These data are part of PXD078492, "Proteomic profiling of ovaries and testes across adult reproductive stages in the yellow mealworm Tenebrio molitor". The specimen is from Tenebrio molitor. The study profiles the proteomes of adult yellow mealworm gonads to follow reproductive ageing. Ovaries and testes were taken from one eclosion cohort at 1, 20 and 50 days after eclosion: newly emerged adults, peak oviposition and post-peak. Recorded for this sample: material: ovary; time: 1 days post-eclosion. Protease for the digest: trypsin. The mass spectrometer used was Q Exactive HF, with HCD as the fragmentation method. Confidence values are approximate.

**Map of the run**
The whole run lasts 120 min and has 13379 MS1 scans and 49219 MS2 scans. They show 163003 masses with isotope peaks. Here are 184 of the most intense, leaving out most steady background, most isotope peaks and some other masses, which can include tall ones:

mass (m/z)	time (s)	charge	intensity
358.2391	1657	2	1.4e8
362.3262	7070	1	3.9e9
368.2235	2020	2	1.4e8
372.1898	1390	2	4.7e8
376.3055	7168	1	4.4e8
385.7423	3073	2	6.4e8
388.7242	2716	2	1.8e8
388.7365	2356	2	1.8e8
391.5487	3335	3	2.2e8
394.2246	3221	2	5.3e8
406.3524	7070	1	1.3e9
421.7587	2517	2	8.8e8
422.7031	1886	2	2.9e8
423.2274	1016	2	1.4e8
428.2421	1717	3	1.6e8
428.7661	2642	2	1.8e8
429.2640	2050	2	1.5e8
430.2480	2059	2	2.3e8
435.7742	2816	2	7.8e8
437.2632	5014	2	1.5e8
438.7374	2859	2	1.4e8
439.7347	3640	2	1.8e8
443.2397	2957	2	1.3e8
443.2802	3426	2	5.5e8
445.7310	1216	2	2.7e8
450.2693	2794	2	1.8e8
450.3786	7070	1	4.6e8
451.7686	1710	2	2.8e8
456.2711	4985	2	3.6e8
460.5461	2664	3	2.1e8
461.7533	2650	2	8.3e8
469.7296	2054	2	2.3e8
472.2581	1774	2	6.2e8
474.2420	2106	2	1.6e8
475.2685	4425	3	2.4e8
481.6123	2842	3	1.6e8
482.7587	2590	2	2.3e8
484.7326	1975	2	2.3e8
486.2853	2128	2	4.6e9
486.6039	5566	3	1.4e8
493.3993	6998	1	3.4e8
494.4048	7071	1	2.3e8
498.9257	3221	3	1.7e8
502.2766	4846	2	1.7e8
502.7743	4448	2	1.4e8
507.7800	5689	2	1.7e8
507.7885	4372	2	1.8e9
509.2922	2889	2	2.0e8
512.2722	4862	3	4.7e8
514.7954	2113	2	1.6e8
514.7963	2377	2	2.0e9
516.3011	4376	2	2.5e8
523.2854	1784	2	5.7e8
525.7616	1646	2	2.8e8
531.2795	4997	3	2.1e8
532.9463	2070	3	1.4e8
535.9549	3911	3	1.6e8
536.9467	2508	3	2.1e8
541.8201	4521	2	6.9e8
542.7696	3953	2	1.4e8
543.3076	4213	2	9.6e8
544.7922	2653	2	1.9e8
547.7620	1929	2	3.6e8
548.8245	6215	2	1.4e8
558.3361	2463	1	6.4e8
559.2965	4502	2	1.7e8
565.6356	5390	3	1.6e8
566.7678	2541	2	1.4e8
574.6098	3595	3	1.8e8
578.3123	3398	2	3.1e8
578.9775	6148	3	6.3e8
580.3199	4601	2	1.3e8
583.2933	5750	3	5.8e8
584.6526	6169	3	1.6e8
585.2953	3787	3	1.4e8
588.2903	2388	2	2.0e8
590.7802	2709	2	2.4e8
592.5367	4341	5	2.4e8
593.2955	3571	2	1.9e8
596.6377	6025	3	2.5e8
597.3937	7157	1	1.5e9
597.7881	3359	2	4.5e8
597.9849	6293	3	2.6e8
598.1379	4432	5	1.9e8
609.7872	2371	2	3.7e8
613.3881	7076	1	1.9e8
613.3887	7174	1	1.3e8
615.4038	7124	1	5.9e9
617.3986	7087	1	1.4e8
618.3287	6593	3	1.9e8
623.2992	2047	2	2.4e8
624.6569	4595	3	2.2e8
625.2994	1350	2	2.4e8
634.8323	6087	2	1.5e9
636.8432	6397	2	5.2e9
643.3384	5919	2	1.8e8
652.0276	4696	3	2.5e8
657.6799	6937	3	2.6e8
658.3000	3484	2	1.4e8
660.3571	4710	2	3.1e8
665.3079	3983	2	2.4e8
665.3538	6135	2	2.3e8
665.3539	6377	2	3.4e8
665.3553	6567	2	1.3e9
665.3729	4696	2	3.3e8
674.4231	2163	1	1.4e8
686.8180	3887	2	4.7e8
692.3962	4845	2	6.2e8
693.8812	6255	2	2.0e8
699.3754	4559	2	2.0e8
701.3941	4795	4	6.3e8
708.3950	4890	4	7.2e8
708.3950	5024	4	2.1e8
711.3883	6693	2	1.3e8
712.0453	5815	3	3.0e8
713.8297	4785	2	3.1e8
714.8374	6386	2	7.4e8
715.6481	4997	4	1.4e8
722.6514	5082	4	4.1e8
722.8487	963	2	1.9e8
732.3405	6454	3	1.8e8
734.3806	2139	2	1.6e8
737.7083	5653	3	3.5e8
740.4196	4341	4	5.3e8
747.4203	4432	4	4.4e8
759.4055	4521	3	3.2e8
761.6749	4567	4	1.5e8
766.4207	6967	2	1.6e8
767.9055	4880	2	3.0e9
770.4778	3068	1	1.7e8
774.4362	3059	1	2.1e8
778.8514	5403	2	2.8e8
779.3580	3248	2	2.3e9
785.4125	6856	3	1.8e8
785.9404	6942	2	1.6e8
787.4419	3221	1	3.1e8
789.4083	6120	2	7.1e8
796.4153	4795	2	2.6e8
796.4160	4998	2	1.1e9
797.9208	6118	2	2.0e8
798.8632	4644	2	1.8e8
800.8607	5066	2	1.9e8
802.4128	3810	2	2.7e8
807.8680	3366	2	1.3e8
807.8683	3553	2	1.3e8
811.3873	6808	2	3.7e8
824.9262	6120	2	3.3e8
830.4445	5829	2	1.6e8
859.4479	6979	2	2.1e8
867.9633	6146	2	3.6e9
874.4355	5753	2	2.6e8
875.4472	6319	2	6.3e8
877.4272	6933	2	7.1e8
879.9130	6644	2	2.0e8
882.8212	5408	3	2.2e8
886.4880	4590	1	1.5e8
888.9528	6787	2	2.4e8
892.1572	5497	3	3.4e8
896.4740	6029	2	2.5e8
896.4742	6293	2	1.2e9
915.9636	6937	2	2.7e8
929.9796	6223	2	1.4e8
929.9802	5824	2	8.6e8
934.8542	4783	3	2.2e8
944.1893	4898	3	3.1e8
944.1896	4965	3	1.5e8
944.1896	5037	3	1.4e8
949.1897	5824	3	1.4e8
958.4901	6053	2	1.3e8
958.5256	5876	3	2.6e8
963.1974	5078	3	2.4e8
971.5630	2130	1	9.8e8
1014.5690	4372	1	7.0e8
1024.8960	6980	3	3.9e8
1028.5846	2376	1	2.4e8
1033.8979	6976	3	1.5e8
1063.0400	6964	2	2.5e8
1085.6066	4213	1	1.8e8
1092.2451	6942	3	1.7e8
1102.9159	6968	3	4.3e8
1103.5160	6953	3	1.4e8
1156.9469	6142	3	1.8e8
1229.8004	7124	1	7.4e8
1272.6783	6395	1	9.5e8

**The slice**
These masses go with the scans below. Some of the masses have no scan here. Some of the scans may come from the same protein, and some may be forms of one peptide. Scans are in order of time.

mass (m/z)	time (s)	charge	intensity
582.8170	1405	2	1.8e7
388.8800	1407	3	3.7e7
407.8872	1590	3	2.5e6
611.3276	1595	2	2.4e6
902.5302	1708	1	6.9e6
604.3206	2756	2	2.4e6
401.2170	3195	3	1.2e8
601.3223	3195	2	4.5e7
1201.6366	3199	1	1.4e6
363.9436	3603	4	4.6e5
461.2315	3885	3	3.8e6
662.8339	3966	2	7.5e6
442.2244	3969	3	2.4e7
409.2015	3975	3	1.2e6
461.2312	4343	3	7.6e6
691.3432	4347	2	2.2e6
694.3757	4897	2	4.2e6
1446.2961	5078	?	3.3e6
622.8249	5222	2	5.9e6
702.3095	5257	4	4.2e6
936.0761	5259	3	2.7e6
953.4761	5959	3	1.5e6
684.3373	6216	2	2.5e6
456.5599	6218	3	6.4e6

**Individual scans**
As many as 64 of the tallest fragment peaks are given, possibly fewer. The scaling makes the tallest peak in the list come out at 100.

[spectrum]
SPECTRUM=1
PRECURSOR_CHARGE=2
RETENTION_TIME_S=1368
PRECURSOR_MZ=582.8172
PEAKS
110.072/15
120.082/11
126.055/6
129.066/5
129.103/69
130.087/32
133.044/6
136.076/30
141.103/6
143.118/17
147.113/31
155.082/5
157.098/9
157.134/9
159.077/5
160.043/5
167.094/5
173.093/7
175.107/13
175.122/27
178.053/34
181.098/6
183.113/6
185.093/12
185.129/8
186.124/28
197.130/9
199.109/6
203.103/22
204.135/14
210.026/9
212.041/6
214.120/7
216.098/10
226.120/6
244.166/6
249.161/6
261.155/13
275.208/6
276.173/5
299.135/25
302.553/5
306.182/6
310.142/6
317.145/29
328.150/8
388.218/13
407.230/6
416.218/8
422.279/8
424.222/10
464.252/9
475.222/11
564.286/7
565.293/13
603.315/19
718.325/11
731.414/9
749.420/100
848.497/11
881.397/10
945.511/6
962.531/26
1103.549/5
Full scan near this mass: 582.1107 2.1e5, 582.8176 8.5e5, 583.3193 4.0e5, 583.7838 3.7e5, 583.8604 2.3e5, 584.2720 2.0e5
Assignment: TTNVPTEFKK [very strong]
Ion assignments:
| m/z | ion |
|---|---|
| 749.420 | y6+ |
| 129.103 | y1-H2O+ |
| 130.087 | y1-NH3+ |
| 147.113 | y1+ |
| 317.145 | b3+ |
| 962.531 | y8+ |
| 299.135 | b3-H2O+ |
| 203.103 | b2+ |
| 603.315 | int. PTEFK |
| 175.107 | a2+ |
| 388.218 | a4+ |
| 185.093 | b2-H2O+ |
| 475.222 | int. PTEF |
| 120.082 | imm. F |
| 731.414 | y6-H2O+ |
| 328.150 | int. PTE |
| 416.218 | b4+ |
| 422.279 | y3+ |
| 275.208 | y2+ |
| 945.511 | y8-NH3+ |
| 310.142 | int. PTE-H2O |

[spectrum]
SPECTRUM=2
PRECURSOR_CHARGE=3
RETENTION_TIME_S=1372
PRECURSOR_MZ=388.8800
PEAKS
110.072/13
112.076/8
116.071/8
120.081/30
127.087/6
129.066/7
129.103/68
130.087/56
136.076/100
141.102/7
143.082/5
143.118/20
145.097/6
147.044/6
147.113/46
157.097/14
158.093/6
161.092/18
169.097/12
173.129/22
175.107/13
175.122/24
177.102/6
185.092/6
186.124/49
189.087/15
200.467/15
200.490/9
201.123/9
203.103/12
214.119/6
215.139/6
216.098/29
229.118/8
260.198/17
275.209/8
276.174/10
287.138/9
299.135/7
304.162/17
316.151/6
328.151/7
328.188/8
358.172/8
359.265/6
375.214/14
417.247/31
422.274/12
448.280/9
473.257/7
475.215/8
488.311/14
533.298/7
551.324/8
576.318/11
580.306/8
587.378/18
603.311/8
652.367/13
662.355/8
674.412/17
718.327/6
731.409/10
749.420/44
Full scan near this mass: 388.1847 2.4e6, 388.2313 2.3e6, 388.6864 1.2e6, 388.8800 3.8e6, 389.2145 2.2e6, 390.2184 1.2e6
Same neutral mass as scan 1, in a different charge state and at about the same time. The peaks in common include that scan's b2+, y1+, y2+, y3+ and y6+.
Assignment: TTNVPTEFKK [very strong]
Ion assignments:
| m/z | ion |
|---|---|
| 129.103 | y1-H2O+ |
| 130.087 | y1-NH3+ |
| 147.113 | y1+ |
| 749.420 | y6+ |
| 120.081 | imm. F |
| 375.214 | y6++ |
| 175.107 | a2+ |
| 652.367 | y5+ |
| 203.103 | b2+ |
| 422.274 | y3+ |
| 731.409 | y6-H2O+ |
| 275.209 | y2+ |
| 551.324 | y4+ |
| 603.311 | int. PTEFK |
| 328.151 | int. PTE |
| 473.257 | y8-NH3++ |
| 299.135 | b3-H2O+ |
| 185.092 | b2-H2O+ |

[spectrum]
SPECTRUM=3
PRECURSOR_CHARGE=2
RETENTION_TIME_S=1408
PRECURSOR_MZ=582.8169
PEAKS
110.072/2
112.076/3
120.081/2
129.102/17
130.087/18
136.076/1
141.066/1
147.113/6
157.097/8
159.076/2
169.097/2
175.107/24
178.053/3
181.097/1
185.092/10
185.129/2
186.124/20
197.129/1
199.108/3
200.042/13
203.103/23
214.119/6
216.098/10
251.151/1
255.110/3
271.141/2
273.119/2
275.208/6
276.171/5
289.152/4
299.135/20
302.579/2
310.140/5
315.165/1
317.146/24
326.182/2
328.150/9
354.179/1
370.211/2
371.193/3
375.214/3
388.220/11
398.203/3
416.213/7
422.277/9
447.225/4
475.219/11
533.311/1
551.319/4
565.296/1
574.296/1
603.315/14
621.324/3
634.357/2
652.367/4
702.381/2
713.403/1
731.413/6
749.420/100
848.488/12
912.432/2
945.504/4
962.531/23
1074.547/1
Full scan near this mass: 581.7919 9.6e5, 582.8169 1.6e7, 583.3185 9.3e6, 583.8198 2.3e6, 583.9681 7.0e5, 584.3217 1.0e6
Same precursor as scan 1. The peaks in common include scan 1's b2+, b3+, b4+, y1+, y2+, y3+, y6+ and y8+.
Assignment: TTNVPTEFKK [very strong]
Ion assignments:
| m/z | ion |
|---|---|
| 749.420 | y6+ |
| 317.146 | b3+ |
| 175.107 | a2+ |
| 962.531 | y8+ |
| 203.103 | b2+ |
| 299.135 | b3-H2O+ |
| 186.124 | int. NV-CO |
| 130.087 | y1-NH3+ |
| 129.102 | y1-H2O+ |
| 603.315 | int. PTEFK |
| 848.488 | y7+ |
| 475.219 | int. PTEF |
| 388.220 | a4+ |
| 216.098 | int. TN |
| 185.092 | b2-H2O+ |
| 328.150 | int. PTE |
| 422.277 | y3+ |
| 416.213 | b4+ |
| 275.208 | y2+ |
| 731.413 | y6-H2O+ |
| 147.113 | y1+ |
| 214.119 | int. NV |
| 276.171 | int. FK |
| 310.140 | int. PTE-H2O |
| 652.367 | y5+ |
| 945.504 | y8-NH3+ |
| 289.152 | a3+ |
| 551.319 | y4+ |
| 375.214 | y6++ |
| 199.108 | int. PT |
| 398.203 | b4-H2O+ |
| 120.081 | imm. F |
| 634.357 | y5-H2O+ |
| 181.097 | int. PT-H2O |
| 315.165 | int. TNV |
| 533.311 | y4-H2O+ |
| 197.129 | int. VP |

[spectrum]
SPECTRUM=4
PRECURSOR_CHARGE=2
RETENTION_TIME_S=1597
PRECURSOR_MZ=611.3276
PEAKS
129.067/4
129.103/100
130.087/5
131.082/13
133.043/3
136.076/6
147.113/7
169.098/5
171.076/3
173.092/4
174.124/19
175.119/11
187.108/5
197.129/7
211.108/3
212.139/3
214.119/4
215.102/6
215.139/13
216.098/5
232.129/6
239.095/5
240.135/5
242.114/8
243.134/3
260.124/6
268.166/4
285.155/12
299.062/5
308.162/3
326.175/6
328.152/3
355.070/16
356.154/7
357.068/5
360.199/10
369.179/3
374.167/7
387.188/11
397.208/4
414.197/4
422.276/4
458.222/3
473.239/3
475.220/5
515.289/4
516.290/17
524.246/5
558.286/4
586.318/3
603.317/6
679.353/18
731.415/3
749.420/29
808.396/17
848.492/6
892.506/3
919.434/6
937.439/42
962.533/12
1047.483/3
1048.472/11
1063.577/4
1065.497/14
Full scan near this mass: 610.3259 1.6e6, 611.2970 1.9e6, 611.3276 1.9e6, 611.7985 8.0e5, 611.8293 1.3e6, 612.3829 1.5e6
Relative to scan 1, the neutral mass is about 57.02 Da heavier. Shared peaks include that scan's y1+, y3+, y6+ and y8+. Shifted by that mass: that scan's b2+ to 260.124, b3+ to 374.167, b4+ to 473.239.
Assignment: [Carbamidomethyl]-TTNVPTEFKK [strong]
Ion assignments:
| m/z | ion |
|---|---|
| 129.103 | y1-H2O+ |
| 749.420 | y6+ |
| 131.082 | a1+ |
| 962.533 | y8+ |
| 242.114 | b2-H2O+ |
| 356.154 | b3-H2O+ |
| 374.167 | b3+ |
| 147.113 | y1+ |
| 603.317 | int. PTEFK |
| 260.124 | b2+ |
| 848.492 | y7+ |
| 232.129 | a2+ |
| 475.220 | int. PTEF |
| 130.087 | y1-NH3+ |
| 1063.577 | y9+ |
| 422.276 | y3+ |
| 473.239 | b4+ |
| 328.152 | int. PTE |
| 731.415 | y6-H2O+ |

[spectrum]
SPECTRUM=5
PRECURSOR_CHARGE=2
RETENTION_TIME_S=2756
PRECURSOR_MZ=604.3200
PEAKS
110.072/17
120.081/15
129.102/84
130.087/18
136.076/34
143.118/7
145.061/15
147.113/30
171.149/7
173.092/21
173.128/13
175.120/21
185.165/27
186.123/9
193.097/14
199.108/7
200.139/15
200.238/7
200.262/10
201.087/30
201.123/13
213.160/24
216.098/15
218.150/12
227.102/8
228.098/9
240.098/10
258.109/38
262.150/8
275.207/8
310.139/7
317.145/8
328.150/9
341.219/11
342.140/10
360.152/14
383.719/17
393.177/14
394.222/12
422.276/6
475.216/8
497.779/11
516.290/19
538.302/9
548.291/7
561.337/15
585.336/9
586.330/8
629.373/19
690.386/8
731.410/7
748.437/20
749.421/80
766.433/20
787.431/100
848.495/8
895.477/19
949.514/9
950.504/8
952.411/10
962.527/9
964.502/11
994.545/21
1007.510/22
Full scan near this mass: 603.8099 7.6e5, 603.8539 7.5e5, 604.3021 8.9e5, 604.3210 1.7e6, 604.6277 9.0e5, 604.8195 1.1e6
Compared with scan 4, the neutral mass is about 14.02 Da lighter. Recurring here: scan 4's y1+, y3+, y6+, y7+ and y8+. Moved by the same mass: scan 4's b3+ to 360.152.
Assignment: [Carbamyl]-TTNVPTEFKK [strong]
Ion assignments:
| m/z | ion |
|---|---|
| 129.102 | y1-H2O+ |
| 749.421 | y6+ |
| 147.113 | y1+ |
| 130.087 | y1-NH3+ |
| 145.061 | b1+ |
| 120.081 | imm. F |
| 360.152 | b3+ |
| 342.140 | b3-H2O+ |
| 228.098 | b2-H2O+ |
| 328.150 | int. PTE |
| 962.527 | y8+ |
| 848.495 | y7+ |
| 275.207 | y2+ |
| 475.216 | int. PTEF |
| 731.410 | y6-H2O+ |
| 310.139 | int. PTE-H2O |
| 422.276 | y3+ |

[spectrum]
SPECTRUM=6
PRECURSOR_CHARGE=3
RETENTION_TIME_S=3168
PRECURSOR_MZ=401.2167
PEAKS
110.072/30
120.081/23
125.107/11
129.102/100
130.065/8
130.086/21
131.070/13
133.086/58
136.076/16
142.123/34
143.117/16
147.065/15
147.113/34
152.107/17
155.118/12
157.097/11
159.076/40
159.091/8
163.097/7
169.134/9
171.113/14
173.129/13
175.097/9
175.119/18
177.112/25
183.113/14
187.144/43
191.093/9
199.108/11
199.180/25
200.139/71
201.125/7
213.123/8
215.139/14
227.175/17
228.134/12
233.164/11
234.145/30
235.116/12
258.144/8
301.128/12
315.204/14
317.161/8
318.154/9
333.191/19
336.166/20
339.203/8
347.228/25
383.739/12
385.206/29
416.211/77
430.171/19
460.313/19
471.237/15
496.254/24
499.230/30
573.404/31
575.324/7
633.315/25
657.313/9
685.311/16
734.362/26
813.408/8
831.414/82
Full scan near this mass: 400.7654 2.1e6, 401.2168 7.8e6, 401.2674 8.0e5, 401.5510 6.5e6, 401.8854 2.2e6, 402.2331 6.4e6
Assignment: LTGVPTHYWK [very strong]
Ion assignments:
| m/z | ion |
|---|---|
| 129.102 | y1-H2O+ |
| 831.414 | y6+ |
| 416.211 | y6++ |
| 187.144 | a2+ |
| 147.113 | y1+ |
| 110.072 | imm. H |
| 499.230 | int. PTHY |
| 734.362 | y5+ |
| 633.315 | y4+ |
| 496.254 | y3+ |
| 130.086 | y1-NH3+ |
| 336.166 | int. PTH |
| 333.191 | y2+ |
| 685.311 | int. PTHYW |
| 136.076 | imm. Y |
| 215.139 | b2+ |
| 318.154 | int. PTH-H2O |
| 159.091 | imm. W |
| 258.144 | int. TGV |
| 813.408 | y6-H2O+ |
| 317.161 | y4++ |

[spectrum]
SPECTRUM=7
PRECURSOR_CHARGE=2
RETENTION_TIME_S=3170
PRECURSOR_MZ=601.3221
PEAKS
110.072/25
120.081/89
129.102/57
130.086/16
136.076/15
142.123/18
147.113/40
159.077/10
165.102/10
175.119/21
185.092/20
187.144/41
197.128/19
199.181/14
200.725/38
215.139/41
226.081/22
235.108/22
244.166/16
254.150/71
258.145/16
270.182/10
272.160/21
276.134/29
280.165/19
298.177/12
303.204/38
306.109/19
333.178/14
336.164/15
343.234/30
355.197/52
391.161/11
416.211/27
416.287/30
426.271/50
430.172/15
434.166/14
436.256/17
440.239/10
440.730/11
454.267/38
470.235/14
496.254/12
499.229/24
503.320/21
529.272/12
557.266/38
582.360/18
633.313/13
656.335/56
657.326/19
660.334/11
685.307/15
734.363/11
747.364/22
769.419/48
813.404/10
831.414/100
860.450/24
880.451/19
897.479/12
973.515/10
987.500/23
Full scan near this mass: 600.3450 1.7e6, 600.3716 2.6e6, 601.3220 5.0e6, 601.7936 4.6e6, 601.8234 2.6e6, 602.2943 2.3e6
Same neutral mass as scan 6, in a different charge state and at about the same time. Recurring here: scan 6's b2+, y1+, y3+, y4+, y5+, y6+ and y6++.
Assignment: LTGVPTHYWK [very strong]
Ion assignments:
| m/z | ion |
|---|---|
| 831.414 | y6+ |
| 254.150 | b3-H2O+ |
| 129.102 | y1-H2O+ |
| 355.197 | int. TGVP |
| 215.139 | b2+ |
| 187.144 | a2+ |
| 147.113 | y1+ |
| 416.211 | y6++ |
| 110.072 | imm. H |
| 499.229 | int. PTHY |
| 987.500 | y8+ |
| 272.160 | b3+ |
| 280.165 | int. VPT-H2O |
| 197.128 | b2-H2O+ |
| 130.086 | y1-NH3+ |
| 244.166 | a3+ |
| 258.145 | int. TGV |
| 336.164 | int. PTH |
| 136.076 | imm. Y |
| 685.307 | int. PTHYW |
| 633.313 | y4+ |
| 298.177 | int. VPT |
| 496.254 | y3+ |
| 734.363 | y5+ |
| 813.404 | y6-H2O+ |

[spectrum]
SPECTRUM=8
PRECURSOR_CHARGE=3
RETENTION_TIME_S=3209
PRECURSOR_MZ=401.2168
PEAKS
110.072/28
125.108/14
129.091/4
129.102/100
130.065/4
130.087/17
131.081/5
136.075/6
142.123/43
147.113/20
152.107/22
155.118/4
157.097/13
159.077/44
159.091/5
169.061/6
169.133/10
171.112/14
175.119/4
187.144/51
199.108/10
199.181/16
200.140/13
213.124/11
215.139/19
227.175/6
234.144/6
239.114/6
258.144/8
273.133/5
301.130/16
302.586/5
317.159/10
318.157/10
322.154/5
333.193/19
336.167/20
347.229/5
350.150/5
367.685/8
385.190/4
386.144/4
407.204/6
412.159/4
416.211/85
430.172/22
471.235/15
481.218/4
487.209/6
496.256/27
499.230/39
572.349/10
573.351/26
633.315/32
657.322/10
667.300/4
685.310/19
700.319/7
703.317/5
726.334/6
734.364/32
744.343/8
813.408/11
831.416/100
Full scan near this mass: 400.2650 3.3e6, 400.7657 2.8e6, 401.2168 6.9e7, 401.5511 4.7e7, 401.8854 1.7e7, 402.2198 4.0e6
The same precursor as scan 6. Shared peaks include that scan's y1+, y2+, y3+, y4+, y4++, y5+, y6+ and y6++.
Assignment: LTGVPTHYWK [very strong]
Ion assignments:
| m/z | ion |
|---|---|
| 831.416 | y6+ |
| 129.102 | y1-H2O+ |
| 416.211 | y6++ |
| 187.144 | a2+ |
| 159.077 | int. TG |
| 499.230 | int. PTHY |
| 633.315 | y4+ |
| 734.364 | y5+ |
| 110.072 | imm. H |
| 496.256 | y3+ |
| 336.167 | int. PTH |
| 147.113 | y1+ |
| 685.310 | int. PTHYW |
| 215.139 | b2+ |
| 333.193 | y2+ |
| 130.087 | y1-NH3+ |
| 301.130 | int. HY |
| 171.112 | int. PT-CO |
| 157.097 | int. GV |
| 813.408 | y6-H2O+ |
| 199.108 | int. PT |
| 317.159 | y4++ |
| 318.157 | int. PTH-H2O |
| 367.685 | y5++ |
| 258.144 | int. TGV |
| 136.075 | imm. Y |
| 239.114 | int. TH |
| 407.204 | y6-H2O++ |
| 487.209 | int. HYW |
| 350.150 | int. YW |
| 131.081 | int. TG-CO |
| 273.133 | int. HY-CO |
| 322.154 | int. YW-CO |
| 159.091 | imm. W |

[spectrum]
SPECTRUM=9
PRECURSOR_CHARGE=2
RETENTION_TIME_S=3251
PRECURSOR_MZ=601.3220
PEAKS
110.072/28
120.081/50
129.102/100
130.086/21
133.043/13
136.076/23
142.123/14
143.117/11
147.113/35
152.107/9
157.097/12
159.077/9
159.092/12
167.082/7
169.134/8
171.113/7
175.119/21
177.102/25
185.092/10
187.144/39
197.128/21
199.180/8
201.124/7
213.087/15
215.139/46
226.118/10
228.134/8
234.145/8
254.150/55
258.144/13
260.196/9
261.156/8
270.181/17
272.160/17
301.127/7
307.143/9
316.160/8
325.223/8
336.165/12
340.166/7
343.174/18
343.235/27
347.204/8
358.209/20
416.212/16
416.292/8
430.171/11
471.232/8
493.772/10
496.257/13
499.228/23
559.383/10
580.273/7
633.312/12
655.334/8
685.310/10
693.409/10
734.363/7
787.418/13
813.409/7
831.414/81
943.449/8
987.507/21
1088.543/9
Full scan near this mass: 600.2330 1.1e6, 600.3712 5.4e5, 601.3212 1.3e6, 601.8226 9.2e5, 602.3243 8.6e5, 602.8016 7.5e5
Same precursor as scan 7. Recurring here: scan 7's b3+, y1+, y3+, y4+, y5+, y6+, y6++ and y8+.
Assignment: LTGVPTHYWK [very strong]
Ion assignments:
| m/z | ion |
|---|---|
| 129.102 | y1-H2O+ |
| 831.414 | y6+ |
| 254.150 | b3-H2O+ |
| 215.139 | b2+ |
| 187.144 | a2+ |
| 147.113 | y1+ |
| 110.072 | imm. H |
| 136.076 | imm. Y |
| 499.228 | int. PTHY |
| 987.507 | y8+ |
| 197.128 | b2-H2O+ |
| 130.086 | y1-NH3+ |
| 272.160 | b3+ |
| 416.212 | y6++ |
| 496.257 | y3+ |
| 258.144 | int. TGV |
| 633.312 | y4+ |
| 336.165 | int. PTH |
| 157.097 | int. GV |
| 159.092 | imm. W |
| 685.310 | int. PTHYW |
| 1088.543 | y9+ |
| 159.077 | int. TG |
| 316.160 | y2-NH3+ |
| 301.127 | int. HY |
| 734.363 | y5+ |
| 813.409 | y6-H2O+ |

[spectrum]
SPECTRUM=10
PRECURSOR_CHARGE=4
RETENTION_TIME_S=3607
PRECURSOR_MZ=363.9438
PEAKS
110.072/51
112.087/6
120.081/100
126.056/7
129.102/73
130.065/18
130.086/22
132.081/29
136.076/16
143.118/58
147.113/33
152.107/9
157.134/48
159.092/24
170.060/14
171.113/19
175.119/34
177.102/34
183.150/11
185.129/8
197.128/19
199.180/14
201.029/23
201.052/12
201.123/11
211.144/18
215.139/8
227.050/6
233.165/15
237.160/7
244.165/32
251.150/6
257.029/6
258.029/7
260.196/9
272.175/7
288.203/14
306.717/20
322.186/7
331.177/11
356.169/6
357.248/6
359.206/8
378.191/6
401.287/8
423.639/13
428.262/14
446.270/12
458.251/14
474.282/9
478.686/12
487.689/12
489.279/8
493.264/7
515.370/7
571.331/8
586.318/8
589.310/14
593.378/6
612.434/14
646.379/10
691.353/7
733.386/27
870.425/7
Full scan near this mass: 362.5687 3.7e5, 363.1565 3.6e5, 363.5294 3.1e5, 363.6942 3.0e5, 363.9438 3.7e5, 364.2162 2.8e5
Assignment: KVFAHWWDHVK [strong]
Ion assignments:
| m/z | ion |
|---|---|
| 120.081 | imm. F |
| 129.102 | y1-H2O+ |
| 110.072 | imm. H |
| 147.113 | y1+ |
| 159.092 | imm. W |
| 130.086 | y1-NH3+ |
| 211.144 | b2-NH3+ |
| 428.262 | b4-H2O+ |
| 446.270 | b4+ |
| 870.425 | y6+ |
| 356.169 | int. FAH |

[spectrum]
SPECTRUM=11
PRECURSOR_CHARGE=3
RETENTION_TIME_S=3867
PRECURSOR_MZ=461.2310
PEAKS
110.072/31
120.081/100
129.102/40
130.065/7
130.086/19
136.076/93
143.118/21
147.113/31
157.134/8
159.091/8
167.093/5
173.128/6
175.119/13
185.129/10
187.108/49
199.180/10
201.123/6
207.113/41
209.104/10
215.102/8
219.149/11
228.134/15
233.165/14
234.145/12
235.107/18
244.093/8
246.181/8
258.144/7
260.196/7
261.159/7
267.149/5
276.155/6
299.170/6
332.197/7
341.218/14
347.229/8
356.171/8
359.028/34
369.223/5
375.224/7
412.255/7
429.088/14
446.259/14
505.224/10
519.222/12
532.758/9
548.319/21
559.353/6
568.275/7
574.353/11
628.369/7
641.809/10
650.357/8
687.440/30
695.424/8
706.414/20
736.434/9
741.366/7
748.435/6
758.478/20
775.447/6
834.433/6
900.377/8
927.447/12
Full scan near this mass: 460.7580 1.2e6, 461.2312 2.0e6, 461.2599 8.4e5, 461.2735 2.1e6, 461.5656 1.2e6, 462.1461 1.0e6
Assignment: VFAHWWDH[Carbamidomethyl]VK [weak] or VFAHWWD[Carbamidomethyl]HVK [very weak]
The fragments leave the site open.
Ion assignments for the leading candidate:
| m/z | ion |
|---|---|
| 120.081 | imm. F |
| 129.102 | y1-H2O+ |
| 110.072 | imm. H |
| 147.113 | y1+ |
| 130.086 | y1-NH3+ |
| 927.447 | y6+ |
| 219.149 | a2+ |
| 641.809 | y9++ |
| 532.758 | y7++ |
| 246.181 | y2+ |
| 356.171 | int. FAH |
| 159.091 | imm. W |
| 741.366 | y5+ |
| 568.275 | y8++ |

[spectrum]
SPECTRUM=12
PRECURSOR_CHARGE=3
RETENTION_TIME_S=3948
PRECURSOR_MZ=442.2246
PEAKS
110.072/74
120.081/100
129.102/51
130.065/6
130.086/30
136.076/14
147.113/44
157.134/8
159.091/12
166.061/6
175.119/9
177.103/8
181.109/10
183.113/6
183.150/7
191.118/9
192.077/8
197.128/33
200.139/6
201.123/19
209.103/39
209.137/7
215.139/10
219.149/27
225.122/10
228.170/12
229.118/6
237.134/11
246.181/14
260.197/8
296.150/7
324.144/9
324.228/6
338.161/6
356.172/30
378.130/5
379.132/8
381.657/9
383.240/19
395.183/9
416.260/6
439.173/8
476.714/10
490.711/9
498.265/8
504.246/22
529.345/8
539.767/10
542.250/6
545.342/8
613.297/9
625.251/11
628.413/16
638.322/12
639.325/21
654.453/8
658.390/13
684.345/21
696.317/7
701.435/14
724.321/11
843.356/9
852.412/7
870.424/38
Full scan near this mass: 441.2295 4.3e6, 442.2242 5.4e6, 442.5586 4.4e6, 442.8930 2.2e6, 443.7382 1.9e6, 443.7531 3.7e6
Assignment: VFAHWWDHVK [very strong]
Ion assignments:
| m/z | ion |
|---|---|
| 120.081 | imm. F |
| 110.072 | imm. H |
| 129.102 | y1-H2O+ |
| 147.113 | y1+ |
| 209.103 | int. AH |
| 870.424 | y6+ |
| 130.086 | y1-NH3+ |
| 356.172 | int. FAH |
| 219.149 | a2+ |
| 504.246 | y7++ |
| 684.345 | y5+ |
| 383.240 | y3+ |
| 246.181 | y2+ |
| 228.170 | y2-H2O+ |
| 159.091 | imm. W |
| 237.134 | int. HV |
| 625.251 | int. HWWD |
| 181.109 | int. AH-CO |
| 539.767 | y8++ |
| 613.297 | y9++ |
| 324.144 | int. HW |
| 395.183 | int. AHW |
| 498.265 | y4+ |
| 439.173 | int. WDH |
| 296.150 | int. HW-CO |
| 852.412 | y6-H2O+ |
| 542.250 | int. FAHW |

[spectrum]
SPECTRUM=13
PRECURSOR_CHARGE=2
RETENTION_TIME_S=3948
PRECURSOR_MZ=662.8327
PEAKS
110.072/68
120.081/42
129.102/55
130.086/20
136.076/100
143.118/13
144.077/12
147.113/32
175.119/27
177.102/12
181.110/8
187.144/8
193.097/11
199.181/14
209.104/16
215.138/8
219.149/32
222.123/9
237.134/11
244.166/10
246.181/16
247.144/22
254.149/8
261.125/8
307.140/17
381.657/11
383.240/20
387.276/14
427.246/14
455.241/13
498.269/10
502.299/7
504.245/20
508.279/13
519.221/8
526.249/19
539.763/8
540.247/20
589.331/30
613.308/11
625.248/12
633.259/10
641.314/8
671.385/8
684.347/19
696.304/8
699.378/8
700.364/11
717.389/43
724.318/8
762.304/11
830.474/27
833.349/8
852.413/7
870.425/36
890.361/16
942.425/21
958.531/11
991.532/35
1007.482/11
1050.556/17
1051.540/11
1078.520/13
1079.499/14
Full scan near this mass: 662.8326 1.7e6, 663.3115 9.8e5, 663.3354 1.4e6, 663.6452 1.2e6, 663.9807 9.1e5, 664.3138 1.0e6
Same neutral mass as scan 12, at another charge and at about the same time. The peaks in common include that scan's y1+, y2+, y3+, y4+, y5+, y6+, y7++ and y8++.
Assignment: VFAHWWDHVK [very strong]
Ion assignments:
| m/z | ion |
|---|---|
| 110.072 | imm. H |
| 129.102 | y1-H2O+ |
| 120.081 | imm. F |
| 870.425 | y6+ |
| 219.149 | a2+ |
| 147.113 | y1+ |
| 247.144 | b2+ |
| 942.425 | b7+ |
| 383.240 | y3+ |
| 130.086 | y1-NH3+ |
| 540.247 | b8++ |
| 504.245 | y7++ |
| 684.347 | y5+ |
| 246.181 | y2+ |
| 427.246 | a4+ |
| 455.241 | b4+ |
| 1078.520 | y8+ |
| 625.248 | int. HWWD |
| 1007.482 | y7+ |
| 498.269 | y4+ |
| 539.763 | y8++ |
| 641.314 | b5+ |
| 852.413 | y6-H2O+ |

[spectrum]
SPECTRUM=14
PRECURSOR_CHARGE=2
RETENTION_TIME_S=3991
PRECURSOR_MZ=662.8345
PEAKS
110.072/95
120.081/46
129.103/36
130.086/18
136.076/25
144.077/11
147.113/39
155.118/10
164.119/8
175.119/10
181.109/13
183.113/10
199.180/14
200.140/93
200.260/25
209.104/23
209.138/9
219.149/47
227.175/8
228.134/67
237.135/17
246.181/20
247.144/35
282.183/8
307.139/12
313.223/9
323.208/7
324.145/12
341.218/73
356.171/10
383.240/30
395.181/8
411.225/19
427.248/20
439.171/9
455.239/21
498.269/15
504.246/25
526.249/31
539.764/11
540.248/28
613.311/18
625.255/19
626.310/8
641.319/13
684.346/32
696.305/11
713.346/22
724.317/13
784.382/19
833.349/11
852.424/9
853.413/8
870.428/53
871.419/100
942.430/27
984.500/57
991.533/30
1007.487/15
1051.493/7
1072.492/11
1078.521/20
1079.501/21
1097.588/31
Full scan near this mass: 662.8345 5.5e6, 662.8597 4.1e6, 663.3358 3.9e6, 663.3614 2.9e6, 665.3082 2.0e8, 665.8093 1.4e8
The same neutral mass as scan 12, at another charge. Recurring here: that scan's y1+, y2+, y3+, y4+, y5+, y6+, y7++ and y8++.
Assignment: VFAHWWDHVK [very strong]
Ion assignments:
| m/z | ion |
|---|---|
| 110.072 | imm. H |
| 870.428 | y6+ |
| 219.149 | a2+ |
| 120.081 | imm. F |
| 147.113 | y1+ |
| 129.103 | y1-H2O+ |
| 247.144 | b2+ |
| 684.346 | y5+ |
| 383.240 | y3+ |
| 540.248 | b8++ |
| 942.430 | b7+ |
| 504.246 | y7++ |
| 455.239 | b4+ |
| 1078.521 | y8+ |
| 427.248 | a4+ |
| 246.181 | y2+ |
| 625.255 | int. HWWD |
| 130.086 | y1-NH3+ |
| 498.269 | y4+ |
| 1007.487 | y7+ |
| 641.319 | b5+ |
| 539.764 | y8++ |
| 356.171 | int. FAH |
| 439.171 | int. WDH |
| 395.181 | int. AHW |
Likely interfering peptide: NLLISASSQYTK (2+), giving b2+ 228.134, b3+ 341.218, y3+ 411.225, y6+ 713.346, y7+ 784.382, y8+ 871.419, y9+ 984.500, y10+ 1097.588

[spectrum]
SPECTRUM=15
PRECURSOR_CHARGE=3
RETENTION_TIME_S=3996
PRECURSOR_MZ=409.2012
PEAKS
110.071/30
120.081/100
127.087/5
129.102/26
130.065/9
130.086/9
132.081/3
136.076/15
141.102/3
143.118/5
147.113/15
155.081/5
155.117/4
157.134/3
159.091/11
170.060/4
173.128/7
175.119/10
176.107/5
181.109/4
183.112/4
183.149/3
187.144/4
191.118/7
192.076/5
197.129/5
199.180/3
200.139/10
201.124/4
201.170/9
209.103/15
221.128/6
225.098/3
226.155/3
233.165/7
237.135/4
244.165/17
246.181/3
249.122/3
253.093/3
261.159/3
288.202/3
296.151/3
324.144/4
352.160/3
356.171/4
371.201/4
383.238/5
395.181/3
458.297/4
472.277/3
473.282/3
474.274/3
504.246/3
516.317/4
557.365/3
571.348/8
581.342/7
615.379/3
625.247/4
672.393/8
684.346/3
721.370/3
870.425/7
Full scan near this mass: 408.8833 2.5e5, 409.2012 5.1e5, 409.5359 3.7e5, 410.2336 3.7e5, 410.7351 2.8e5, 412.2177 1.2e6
Relative to scan 13, this peptide measures about 99.07 Da lighter. The peaks in common include scan 13's y1+, y2+, y3+, y5+, y6+ and y7++. Moved by the same mass: that scan's b4+ to 356.171 (b3+ here).
Assignment: FAHWWDHVK [strong]
Ion assignments:
| m/z | ion |
|---|---|
| 120.081 | imm. F |
| 110.071 | imm. H |
| 129.102 | y1-H2O+ |
| 147.113 | y1+ |
| 209.103 | int. AH |
| 159.091 | imm. W |
| 130.086 | y1-NH3+ |
| 191.118 | a2+ |
| 870.425 | y6+ |
| 383.238 | y3+ |
| 237.135 | int. HV |
| 625.247 | int. HWWD |
| 181.109 | int. AH-CO |
| 356.171 | b3+ |
| 324.144 | int. HW |
| 253.093 | int. DH |
| 504.246 | y7++ |
| 225.098 | int. DH-CO |
| 296.151 | int. HW-CO |
| 684.346 | y5+ |
| 395.181 | int. AHW |
| 246.181 | y2+ |
| 352.160 | int. DHV |

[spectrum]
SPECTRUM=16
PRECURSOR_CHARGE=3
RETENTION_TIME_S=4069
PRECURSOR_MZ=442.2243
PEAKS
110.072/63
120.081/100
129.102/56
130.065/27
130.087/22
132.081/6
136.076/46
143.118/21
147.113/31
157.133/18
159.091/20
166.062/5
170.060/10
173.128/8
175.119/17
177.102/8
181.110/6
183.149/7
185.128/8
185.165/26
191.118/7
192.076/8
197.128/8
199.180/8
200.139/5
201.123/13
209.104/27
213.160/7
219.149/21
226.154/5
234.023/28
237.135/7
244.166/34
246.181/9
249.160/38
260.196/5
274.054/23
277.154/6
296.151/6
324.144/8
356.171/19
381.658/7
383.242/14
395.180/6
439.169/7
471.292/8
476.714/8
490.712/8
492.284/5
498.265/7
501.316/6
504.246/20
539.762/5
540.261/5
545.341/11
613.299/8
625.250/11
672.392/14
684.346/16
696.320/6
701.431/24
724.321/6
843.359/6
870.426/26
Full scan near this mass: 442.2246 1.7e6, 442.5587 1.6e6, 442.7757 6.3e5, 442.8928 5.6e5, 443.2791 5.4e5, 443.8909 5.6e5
The same neutral mass as scan 13, at another charge, but 2 min later. The peaks in common include that scan's y1+, y2+, y3+, y4+, y5+, y6+, y7++ and y8++.
Assignment: VFAHWWDHVK [very strong]
Ion assignments:
| m/z | ion |
|---|---|
| 120.081 | imm. F |
| 110.072 | imm. H |
| 129.102 | y1-H2O+ |
| 147.113 | y1+ |
| 870.426 | y6+ |
| 130.087 | y1-NH3+ |
| 219.149 | a2+ |
| 159.091 | imm. W |
| 504.246 | y7++ |
| 356.171 | int. FAH |
| 684.346 | y5+ |
| 383.242 | y3+ |
| 625.250 | int. HWWD |
| 246.181 | y2+ |
| 613.299 | y9++ |
| 498.265 | y4+ |
| 439.169 | int. WDH |
| 395.180 | int. AHW |
| 540.261 | y8++ isotope |
| 539.762 | y8++ |

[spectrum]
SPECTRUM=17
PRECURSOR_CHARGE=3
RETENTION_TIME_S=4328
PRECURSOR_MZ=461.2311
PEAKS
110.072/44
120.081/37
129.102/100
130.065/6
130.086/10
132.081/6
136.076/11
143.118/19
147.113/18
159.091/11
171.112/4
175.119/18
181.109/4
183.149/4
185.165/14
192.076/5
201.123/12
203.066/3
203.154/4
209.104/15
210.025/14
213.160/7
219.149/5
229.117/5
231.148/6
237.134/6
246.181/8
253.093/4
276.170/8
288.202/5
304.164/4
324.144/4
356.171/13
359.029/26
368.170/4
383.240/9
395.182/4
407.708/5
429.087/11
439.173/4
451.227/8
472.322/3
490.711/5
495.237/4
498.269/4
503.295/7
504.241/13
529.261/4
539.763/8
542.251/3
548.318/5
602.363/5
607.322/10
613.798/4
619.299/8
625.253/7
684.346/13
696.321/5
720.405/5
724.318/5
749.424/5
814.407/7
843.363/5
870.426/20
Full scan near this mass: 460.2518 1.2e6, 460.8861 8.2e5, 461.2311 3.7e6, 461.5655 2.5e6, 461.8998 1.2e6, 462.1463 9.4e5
Against scan 14, this peptide measures about 57.02 Da heavier. The peaks in common include that scan's y1+, y2+, y3+, y4+, y5+, y6+, y7++ and y8++. Shifted by that mass: that scan's b2+ to 304.164.
Assignment: [Carbamidomethyl]-VFAHWWDHVK [moderate]
Ion assignments:
| m/z | ion |
|---|---|
| 129.102 | a1+ |
| 110.072 | imm. H |
| 120.081 | imm. F |
| 870.426 | y6+ |
| 147.113 | y1+ |
| 209.104 | int. AH |
| 504.241 | y7++ |
| 684.346 | y5+ |
| 356.171 | int. FAH |
| 159.091 | imm. W |
| 130.086 | y1-NH3+ |
| 383.240 | y3+ |
| 276.170 | a2+ |
| 246.181 | y2+ |
| 539.763 | y8++ |
| 625.253 | int. HWWD |
| 237.134 | int. HV |
| 181.109 | int. AH-CO |
| 498.269 | y4+ |
| 304.164 | b2+ |
| 495.237 | y7-H2O++ |
| 439.173 | int. WDH |
| 395.182 | int. AHW |
| 324.144 | int. HW |
| 253.093 | int. DH |
| 542.251 | int. FAHW |

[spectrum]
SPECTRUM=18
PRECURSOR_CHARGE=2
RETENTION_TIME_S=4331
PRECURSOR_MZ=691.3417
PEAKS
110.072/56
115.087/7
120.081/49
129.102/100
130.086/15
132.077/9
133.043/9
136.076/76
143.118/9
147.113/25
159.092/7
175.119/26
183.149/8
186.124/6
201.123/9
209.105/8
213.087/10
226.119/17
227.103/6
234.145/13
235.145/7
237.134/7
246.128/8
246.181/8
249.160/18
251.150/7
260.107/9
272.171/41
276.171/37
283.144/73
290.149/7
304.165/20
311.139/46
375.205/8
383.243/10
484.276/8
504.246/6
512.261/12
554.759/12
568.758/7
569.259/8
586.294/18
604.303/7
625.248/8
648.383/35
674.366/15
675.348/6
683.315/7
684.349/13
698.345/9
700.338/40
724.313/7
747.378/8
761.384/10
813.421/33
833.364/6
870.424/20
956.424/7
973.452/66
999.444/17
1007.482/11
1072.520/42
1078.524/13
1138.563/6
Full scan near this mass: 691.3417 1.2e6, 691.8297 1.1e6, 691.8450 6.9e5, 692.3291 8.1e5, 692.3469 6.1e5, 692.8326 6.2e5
Assignment: [Carbamidomethyl]-VFAHWWDHVK [weak]
Ion assignments:
| m/z | ion |
|---|---|
| 129.102 | a1+ |
| 110.072 | imm. H |
| 120.081 | imm. F |
| 276.171 | a2+ |
| 147.113 | y1+ |
| 304.165 | b2+ |
| 870.424 | y6+ |
| 999.444 | b7+ |
| 130.086 | y1-NH3+ |
| 1078.524 | y8+ |
| 684.349 | y5+ |
| 512.261 | b4+ |
| 1007.482 | y7+ |
| 383.243 | y3+ |
| 698.345 | b5+ |
| 246.181 | y2+ |
| 375.205 | b3+ |
| 569.259 | b8++ isotope |
| 625.248 | int. HWWD |
| 568.758 | b8++ |
| 159.092 | imm. W |
| 504.246 | y7++ |

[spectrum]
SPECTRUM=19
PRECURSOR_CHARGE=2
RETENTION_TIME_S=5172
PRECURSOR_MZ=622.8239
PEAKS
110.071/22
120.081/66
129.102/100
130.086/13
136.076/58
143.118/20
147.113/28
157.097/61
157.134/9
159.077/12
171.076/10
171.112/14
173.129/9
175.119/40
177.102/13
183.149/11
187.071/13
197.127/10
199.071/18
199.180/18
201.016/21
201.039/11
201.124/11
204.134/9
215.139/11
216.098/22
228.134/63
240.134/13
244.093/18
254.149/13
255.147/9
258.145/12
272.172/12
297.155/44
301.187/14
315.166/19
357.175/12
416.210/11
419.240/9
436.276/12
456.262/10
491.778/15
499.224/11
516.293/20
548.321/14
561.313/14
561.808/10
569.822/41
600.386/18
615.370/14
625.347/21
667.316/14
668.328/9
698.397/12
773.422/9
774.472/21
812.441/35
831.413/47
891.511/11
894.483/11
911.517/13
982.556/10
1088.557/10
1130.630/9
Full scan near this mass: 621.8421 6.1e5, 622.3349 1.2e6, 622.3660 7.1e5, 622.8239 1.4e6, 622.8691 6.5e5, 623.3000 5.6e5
Against scan 7, the neutral mass is about 43.00 Da heavier. Shared peaks include scan 7's y1+, y6+ and y6++. Moved by the same mass: that scan's b2+ to 258.145, b3+ to 315.166.
Assignment: [Carbamyl]-LTGVPTHYWK [strong]
Ion assignments:
| m/z | ion |
|---|---|
| 129.102 | a1+ |
| 157.097 | b1+ |
| 136.076 | imm. Y |
| 831.413 | y6+ |
| 297.155 | b3-H2O+ |
| 147.113 | y1+ |
| 110.071 | imm. H |
| 315.166 | b3+ |
| 254.149 | int. GVP |
| 240.134 | b2-H2O+ |
| 130.086 | y1-NH3+ |
| 258.145 | b2+ |
| 416.210 | y6++ |
| 1088.557 | y9+ |

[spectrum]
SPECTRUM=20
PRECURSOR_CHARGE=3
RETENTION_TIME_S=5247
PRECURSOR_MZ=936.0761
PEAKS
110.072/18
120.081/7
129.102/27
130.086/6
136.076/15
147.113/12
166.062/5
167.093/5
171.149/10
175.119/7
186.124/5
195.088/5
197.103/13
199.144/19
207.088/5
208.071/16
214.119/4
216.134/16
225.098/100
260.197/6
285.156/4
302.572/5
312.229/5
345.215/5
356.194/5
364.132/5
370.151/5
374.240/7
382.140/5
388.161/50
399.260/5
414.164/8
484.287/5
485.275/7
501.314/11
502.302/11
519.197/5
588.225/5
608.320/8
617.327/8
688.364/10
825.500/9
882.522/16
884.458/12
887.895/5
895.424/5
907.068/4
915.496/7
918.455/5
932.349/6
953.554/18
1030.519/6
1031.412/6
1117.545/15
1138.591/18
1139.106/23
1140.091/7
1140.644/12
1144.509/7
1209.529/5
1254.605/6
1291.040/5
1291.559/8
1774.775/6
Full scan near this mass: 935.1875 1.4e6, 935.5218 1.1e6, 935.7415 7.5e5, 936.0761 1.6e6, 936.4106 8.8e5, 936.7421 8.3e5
Assignment: SHYMSYYVFEDEHSDNIADQNLK picked at isotope +1 [very strong]
Ion assignments:
| m/z | ion |
|---|---|
| 225.098 | b2+ |
| 388.161 | b3+ |
| 129.102 | y1-H2O+ |
| 110.072 | imm. H |
| 1117.545 | y10+ |
| 136.076 | imm. Y |
| 197.103 | a2+ |
| 147.113 | y1+ |
| 502.302 | y4+ |
| 688.364 | y6+ |
| 617.327 | y5+ |
| 414.164 | int. SYY |
| 120.081 | imm. F |
| 915.496 | y8+ |
| 374.240 | y3+ |
| 485.275 | y4-NH3+ |
| 130.086 | y1-NH3+ |
| 1030.519 | y9+ |
| 1254.605 | y11+ |
| 1774.775 | y15+ |
| 260.197 | y2+ |
| 932.349 | b7+ |
| 1031.412 | b8+ |
| 519.197 | b4+ |
| 370.151 | b3-H2O+ |
| 1209.529 | y20++ |
| 382.140 | int. YMS |
| 207.088 | b2-H2O+ |
| 484.287 | y4-H2O+ |
| 364.132 | int. YMS-H2O |
| 1291.040 | y21++ |
| 887.895 | y15++ |
| 588.225 | b5-H2O+ |
| 356.194 | int. QNL |

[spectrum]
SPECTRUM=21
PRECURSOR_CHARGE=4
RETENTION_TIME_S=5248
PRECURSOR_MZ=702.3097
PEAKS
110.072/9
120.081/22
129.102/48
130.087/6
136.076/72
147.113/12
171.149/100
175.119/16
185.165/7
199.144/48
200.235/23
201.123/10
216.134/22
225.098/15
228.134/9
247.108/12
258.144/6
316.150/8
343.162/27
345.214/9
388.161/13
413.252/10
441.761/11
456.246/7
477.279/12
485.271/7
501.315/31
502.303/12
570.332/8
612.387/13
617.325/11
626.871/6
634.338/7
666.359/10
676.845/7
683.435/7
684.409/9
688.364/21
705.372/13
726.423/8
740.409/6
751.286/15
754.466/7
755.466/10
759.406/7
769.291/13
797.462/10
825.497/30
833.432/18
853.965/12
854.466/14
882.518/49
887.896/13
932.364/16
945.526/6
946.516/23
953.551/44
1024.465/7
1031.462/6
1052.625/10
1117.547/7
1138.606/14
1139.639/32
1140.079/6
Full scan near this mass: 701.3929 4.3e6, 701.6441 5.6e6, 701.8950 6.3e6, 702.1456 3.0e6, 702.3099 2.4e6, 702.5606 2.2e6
Assignment: SHYMSYYVFEDEHSDNIADQNLK picked at isotope +1 [strong]
Ion assignments:
| m/z | ion |
|---|---|
| 136.076 | imm. Y |
| 129.102 | y1-H2O+ |
| 343.162 | int. DNI |
| 120.081 | imm. F |
| 688.364 | y6+ |
| 932.364 | b7+ |
| 225.098 | b2+ |
| 751.286 | b6-H2O+ |
| 769.291 | b6+ |
| 388.161 | b3+ |
| 887.896 | y15++ |
| 502.303 | y4+ |
| 147.113 | y1+ |
| 617.325 | y5+ |
| 110.072 | imm. H |
| 485.271 | y4-NH3+ |
| 1117.547 | y10+ |
| 130.087 | y1-NH3+ |

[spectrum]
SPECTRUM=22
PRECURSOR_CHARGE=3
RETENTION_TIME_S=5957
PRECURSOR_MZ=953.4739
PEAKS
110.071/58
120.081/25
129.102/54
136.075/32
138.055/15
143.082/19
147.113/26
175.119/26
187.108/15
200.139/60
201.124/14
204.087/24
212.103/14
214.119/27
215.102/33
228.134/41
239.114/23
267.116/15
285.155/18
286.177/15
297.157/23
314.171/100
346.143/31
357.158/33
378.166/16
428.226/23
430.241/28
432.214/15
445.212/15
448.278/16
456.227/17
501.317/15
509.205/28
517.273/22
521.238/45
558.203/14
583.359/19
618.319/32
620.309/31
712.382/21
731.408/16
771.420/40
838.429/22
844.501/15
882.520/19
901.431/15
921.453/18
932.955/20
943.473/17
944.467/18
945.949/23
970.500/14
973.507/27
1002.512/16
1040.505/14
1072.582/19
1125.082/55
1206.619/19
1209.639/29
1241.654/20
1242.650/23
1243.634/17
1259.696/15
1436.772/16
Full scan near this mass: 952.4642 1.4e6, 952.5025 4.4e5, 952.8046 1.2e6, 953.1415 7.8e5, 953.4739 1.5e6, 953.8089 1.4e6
Assignment: VDVMYPMQVEEVNLHVTTPQHVYK picked at isotope +2 [strong]
Ion assignments:
| m/z | ion |
|---|---|
| 314.171 | b3+ |
| 110.071 | imm. H |
| 1125.082 | y19++ |
| 129.102 | y1-H2O+ |
| 771.420 | y6+ |
| 215.102 | b2+ |
| 357.158 | int. PMQ |
| 136.075 | imm. Y |
| 346.143 | int. DVM |
| 1209.639 | y10+ |
| 509.205 | int. DVMY |
| 973.507 | y8+ |
| 147.113 | y1+ |
| 428.226 | y7-NH3++ |
| 1206.619 | y20++ |
| 1072.582 | y9+ |
| 456.227 | int. PMQV |
| 1002.512 | y17-NH3++ |
| 1436.772 | y12+ |
| 445.212 | b4+ |
| 187.108 | a2+ |
| 286.177 | a3+ |

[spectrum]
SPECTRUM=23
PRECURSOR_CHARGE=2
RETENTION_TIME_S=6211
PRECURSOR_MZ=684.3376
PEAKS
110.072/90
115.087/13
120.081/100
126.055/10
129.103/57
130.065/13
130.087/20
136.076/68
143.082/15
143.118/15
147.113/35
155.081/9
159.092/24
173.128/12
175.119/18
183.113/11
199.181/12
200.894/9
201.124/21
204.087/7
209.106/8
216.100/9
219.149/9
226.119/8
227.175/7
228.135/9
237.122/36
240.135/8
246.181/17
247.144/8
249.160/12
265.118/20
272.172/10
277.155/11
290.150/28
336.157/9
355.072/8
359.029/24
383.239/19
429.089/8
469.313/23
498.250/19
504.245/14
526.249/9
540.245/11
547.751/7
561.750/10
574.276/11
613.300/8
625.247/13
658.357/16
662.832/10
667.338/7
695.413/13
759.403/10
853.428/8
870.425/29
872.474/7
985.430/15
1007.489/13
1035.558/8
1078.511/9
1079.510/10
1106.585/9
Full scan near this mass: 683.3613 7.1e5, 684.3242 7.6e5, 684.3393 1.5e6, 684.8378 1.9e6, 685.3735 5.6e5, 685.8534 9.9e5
Relative to scan 14, this peptide measures about 43.01 Da heavier. The peaks in common include scan 14's y1+, y2+, y3+, y6+, y7+, y7++ and y8+. Moved by the same mass, divided by the ion's charge: that scan's b2+ to 290.150, b4+ to 498.250, b7+ to 985.430, b8++ to 561.750.
Assignment: [Carbamyl]-VFAHWWDHVK [strong]
Ion assignments:
| m/z | ion |
|---|---|
| 120.081 | imm. F |
| 110.072 | imm. H |
| 129.103 | y1-H2O+ |
| 147.113 | y1+ |
| 870.425 | y6+ |
| 290.150 | b2+ |
| 159.092 | imm. W |
| 130.087 | y1-NH3+ |
| 383.239 | y3+ |
| 498.250 | b4+ |
| 246.181 | y2+ |
| 143.082 | b1+ |
| 985.430 | b7+ |
| 504.245 | y7++ |
| 1007.489 | y7+ |
| 115.087 | a1+ |
| 625.247 | int. HWWD |
| 1079.510 | y8+ isotope |
| 561.750 | b8++ |
| 1078.511 | y8+ |
| 613.300 | y9++ |

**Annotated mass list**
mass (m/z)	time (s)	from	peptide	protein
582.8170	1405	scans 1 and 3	TTNVPTEFKK	Vitellogenin domain-containing protein (A0A8J6H863)
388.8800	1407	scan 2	TTNVPTEFKK	Vitellogenin domain-containing protein (A0A8J6H863)
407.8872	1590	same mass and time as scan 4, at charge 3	[Carbamidomethyl]-TTNVPTEFKK	Vitellogenin domain-containing protein (A0A8J6H863)
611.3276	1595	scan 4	[Carbamidomethyl]-TTNVPTEFKK	Vitellogenin domain-containing protein (A0A8J6H863)
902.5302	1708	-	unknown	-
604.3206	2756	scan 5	[Carbamyl]-TTNVPTEFKK	Vitellogenin domain-containing protein (A0A8J6H863)
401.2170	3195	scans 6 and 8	LTGVPTHYWK	Vitellogenin domain-containing protein (A0A8J6H863)
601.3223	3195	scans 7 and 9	LTGVPTHYWK	Vitellogenin domain-containing protein (A0A8J6H863)
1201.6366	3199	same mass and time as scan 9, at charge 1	LTGVPTHYWK	Vitellogenin domain-containing protein (A0A8J6H863)
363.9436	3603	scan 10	KVFAHWWDHVK	Vitellogenin domain-containing protein (A0A8J6H863)
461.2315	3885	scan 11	VFAHWWDH[Carbamidomethyl]VK (uncertain)	Vitellogenin domain-containing protein (A0A8J6H863), if the peptide is right
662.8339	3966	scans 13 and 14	VFAHWWDHVK	Vitellogenin domain-containing protein (A0A8J6H863)
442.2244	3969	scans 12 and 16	VFAHWWDHVK	Vitellogenin domain-containing protein (A0A8J6H863)
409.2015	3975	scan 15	FAHWWDHVK	Vitellogenin domain-containing protein (A0A8J6H863)
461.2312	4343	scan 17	[Carbamidomethyl]-VFAHWWDHVK (uncertain)	Vitellogenin domain-containing protein (A0A8J6H863), if the peptide is right
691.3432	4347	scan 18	[Carbamidomethyl]-VFAHWWDHVK (only a guess)	Vitellogenin domain-containing protein (A0A8J6H863), if the peptide is right
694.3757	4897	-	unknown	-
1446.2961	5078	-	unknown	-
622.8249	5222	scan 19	[Carbamyl]-LTGVPTHYWK	Vitellogenin domain-containing protein (A0A8J6H863)
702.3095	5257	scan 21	SHYMSYYVFEDEHSDNIADQNLK picked at isotope +1	Vitellogenin domain-containing protein (A0A8J6H863)
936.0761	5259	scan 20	SHYMSYYVFEDEHSDNIADQNLK picked at isotope +1	Vitellogenin domain-containing protein (A0A8J6H863)
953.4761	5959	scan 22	VDVMYPMQVEEVNLHVTTPQHVYK picked at isotope +2	Vitellogenin domain-containing protein (A0A8J6H863)
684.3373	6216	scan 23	[Carbamyl]-VFAHWWDHVK	Vitellogenin domain-containing protein (A0A8J6H863)
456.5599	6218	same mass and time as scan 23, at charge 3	[Carbamyl]-VFAHWWDHVK	Vitellogenin domain-containing protein (A0A8J6H863)

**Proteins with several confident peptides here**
- Scans 1, 2, 3, 4, 5, 6, 7, 8, 9, 10, 12, 13, 14, 15, 16, 19, 20, 21, 22 and 23: 7 peptides of Vitellogenin domain-containing protein (GEV33_012923, A0A8J6H863). These scans cover residues 2615-2691 of its 4800 residues. Scans 11, 17 and 18 may belong here too.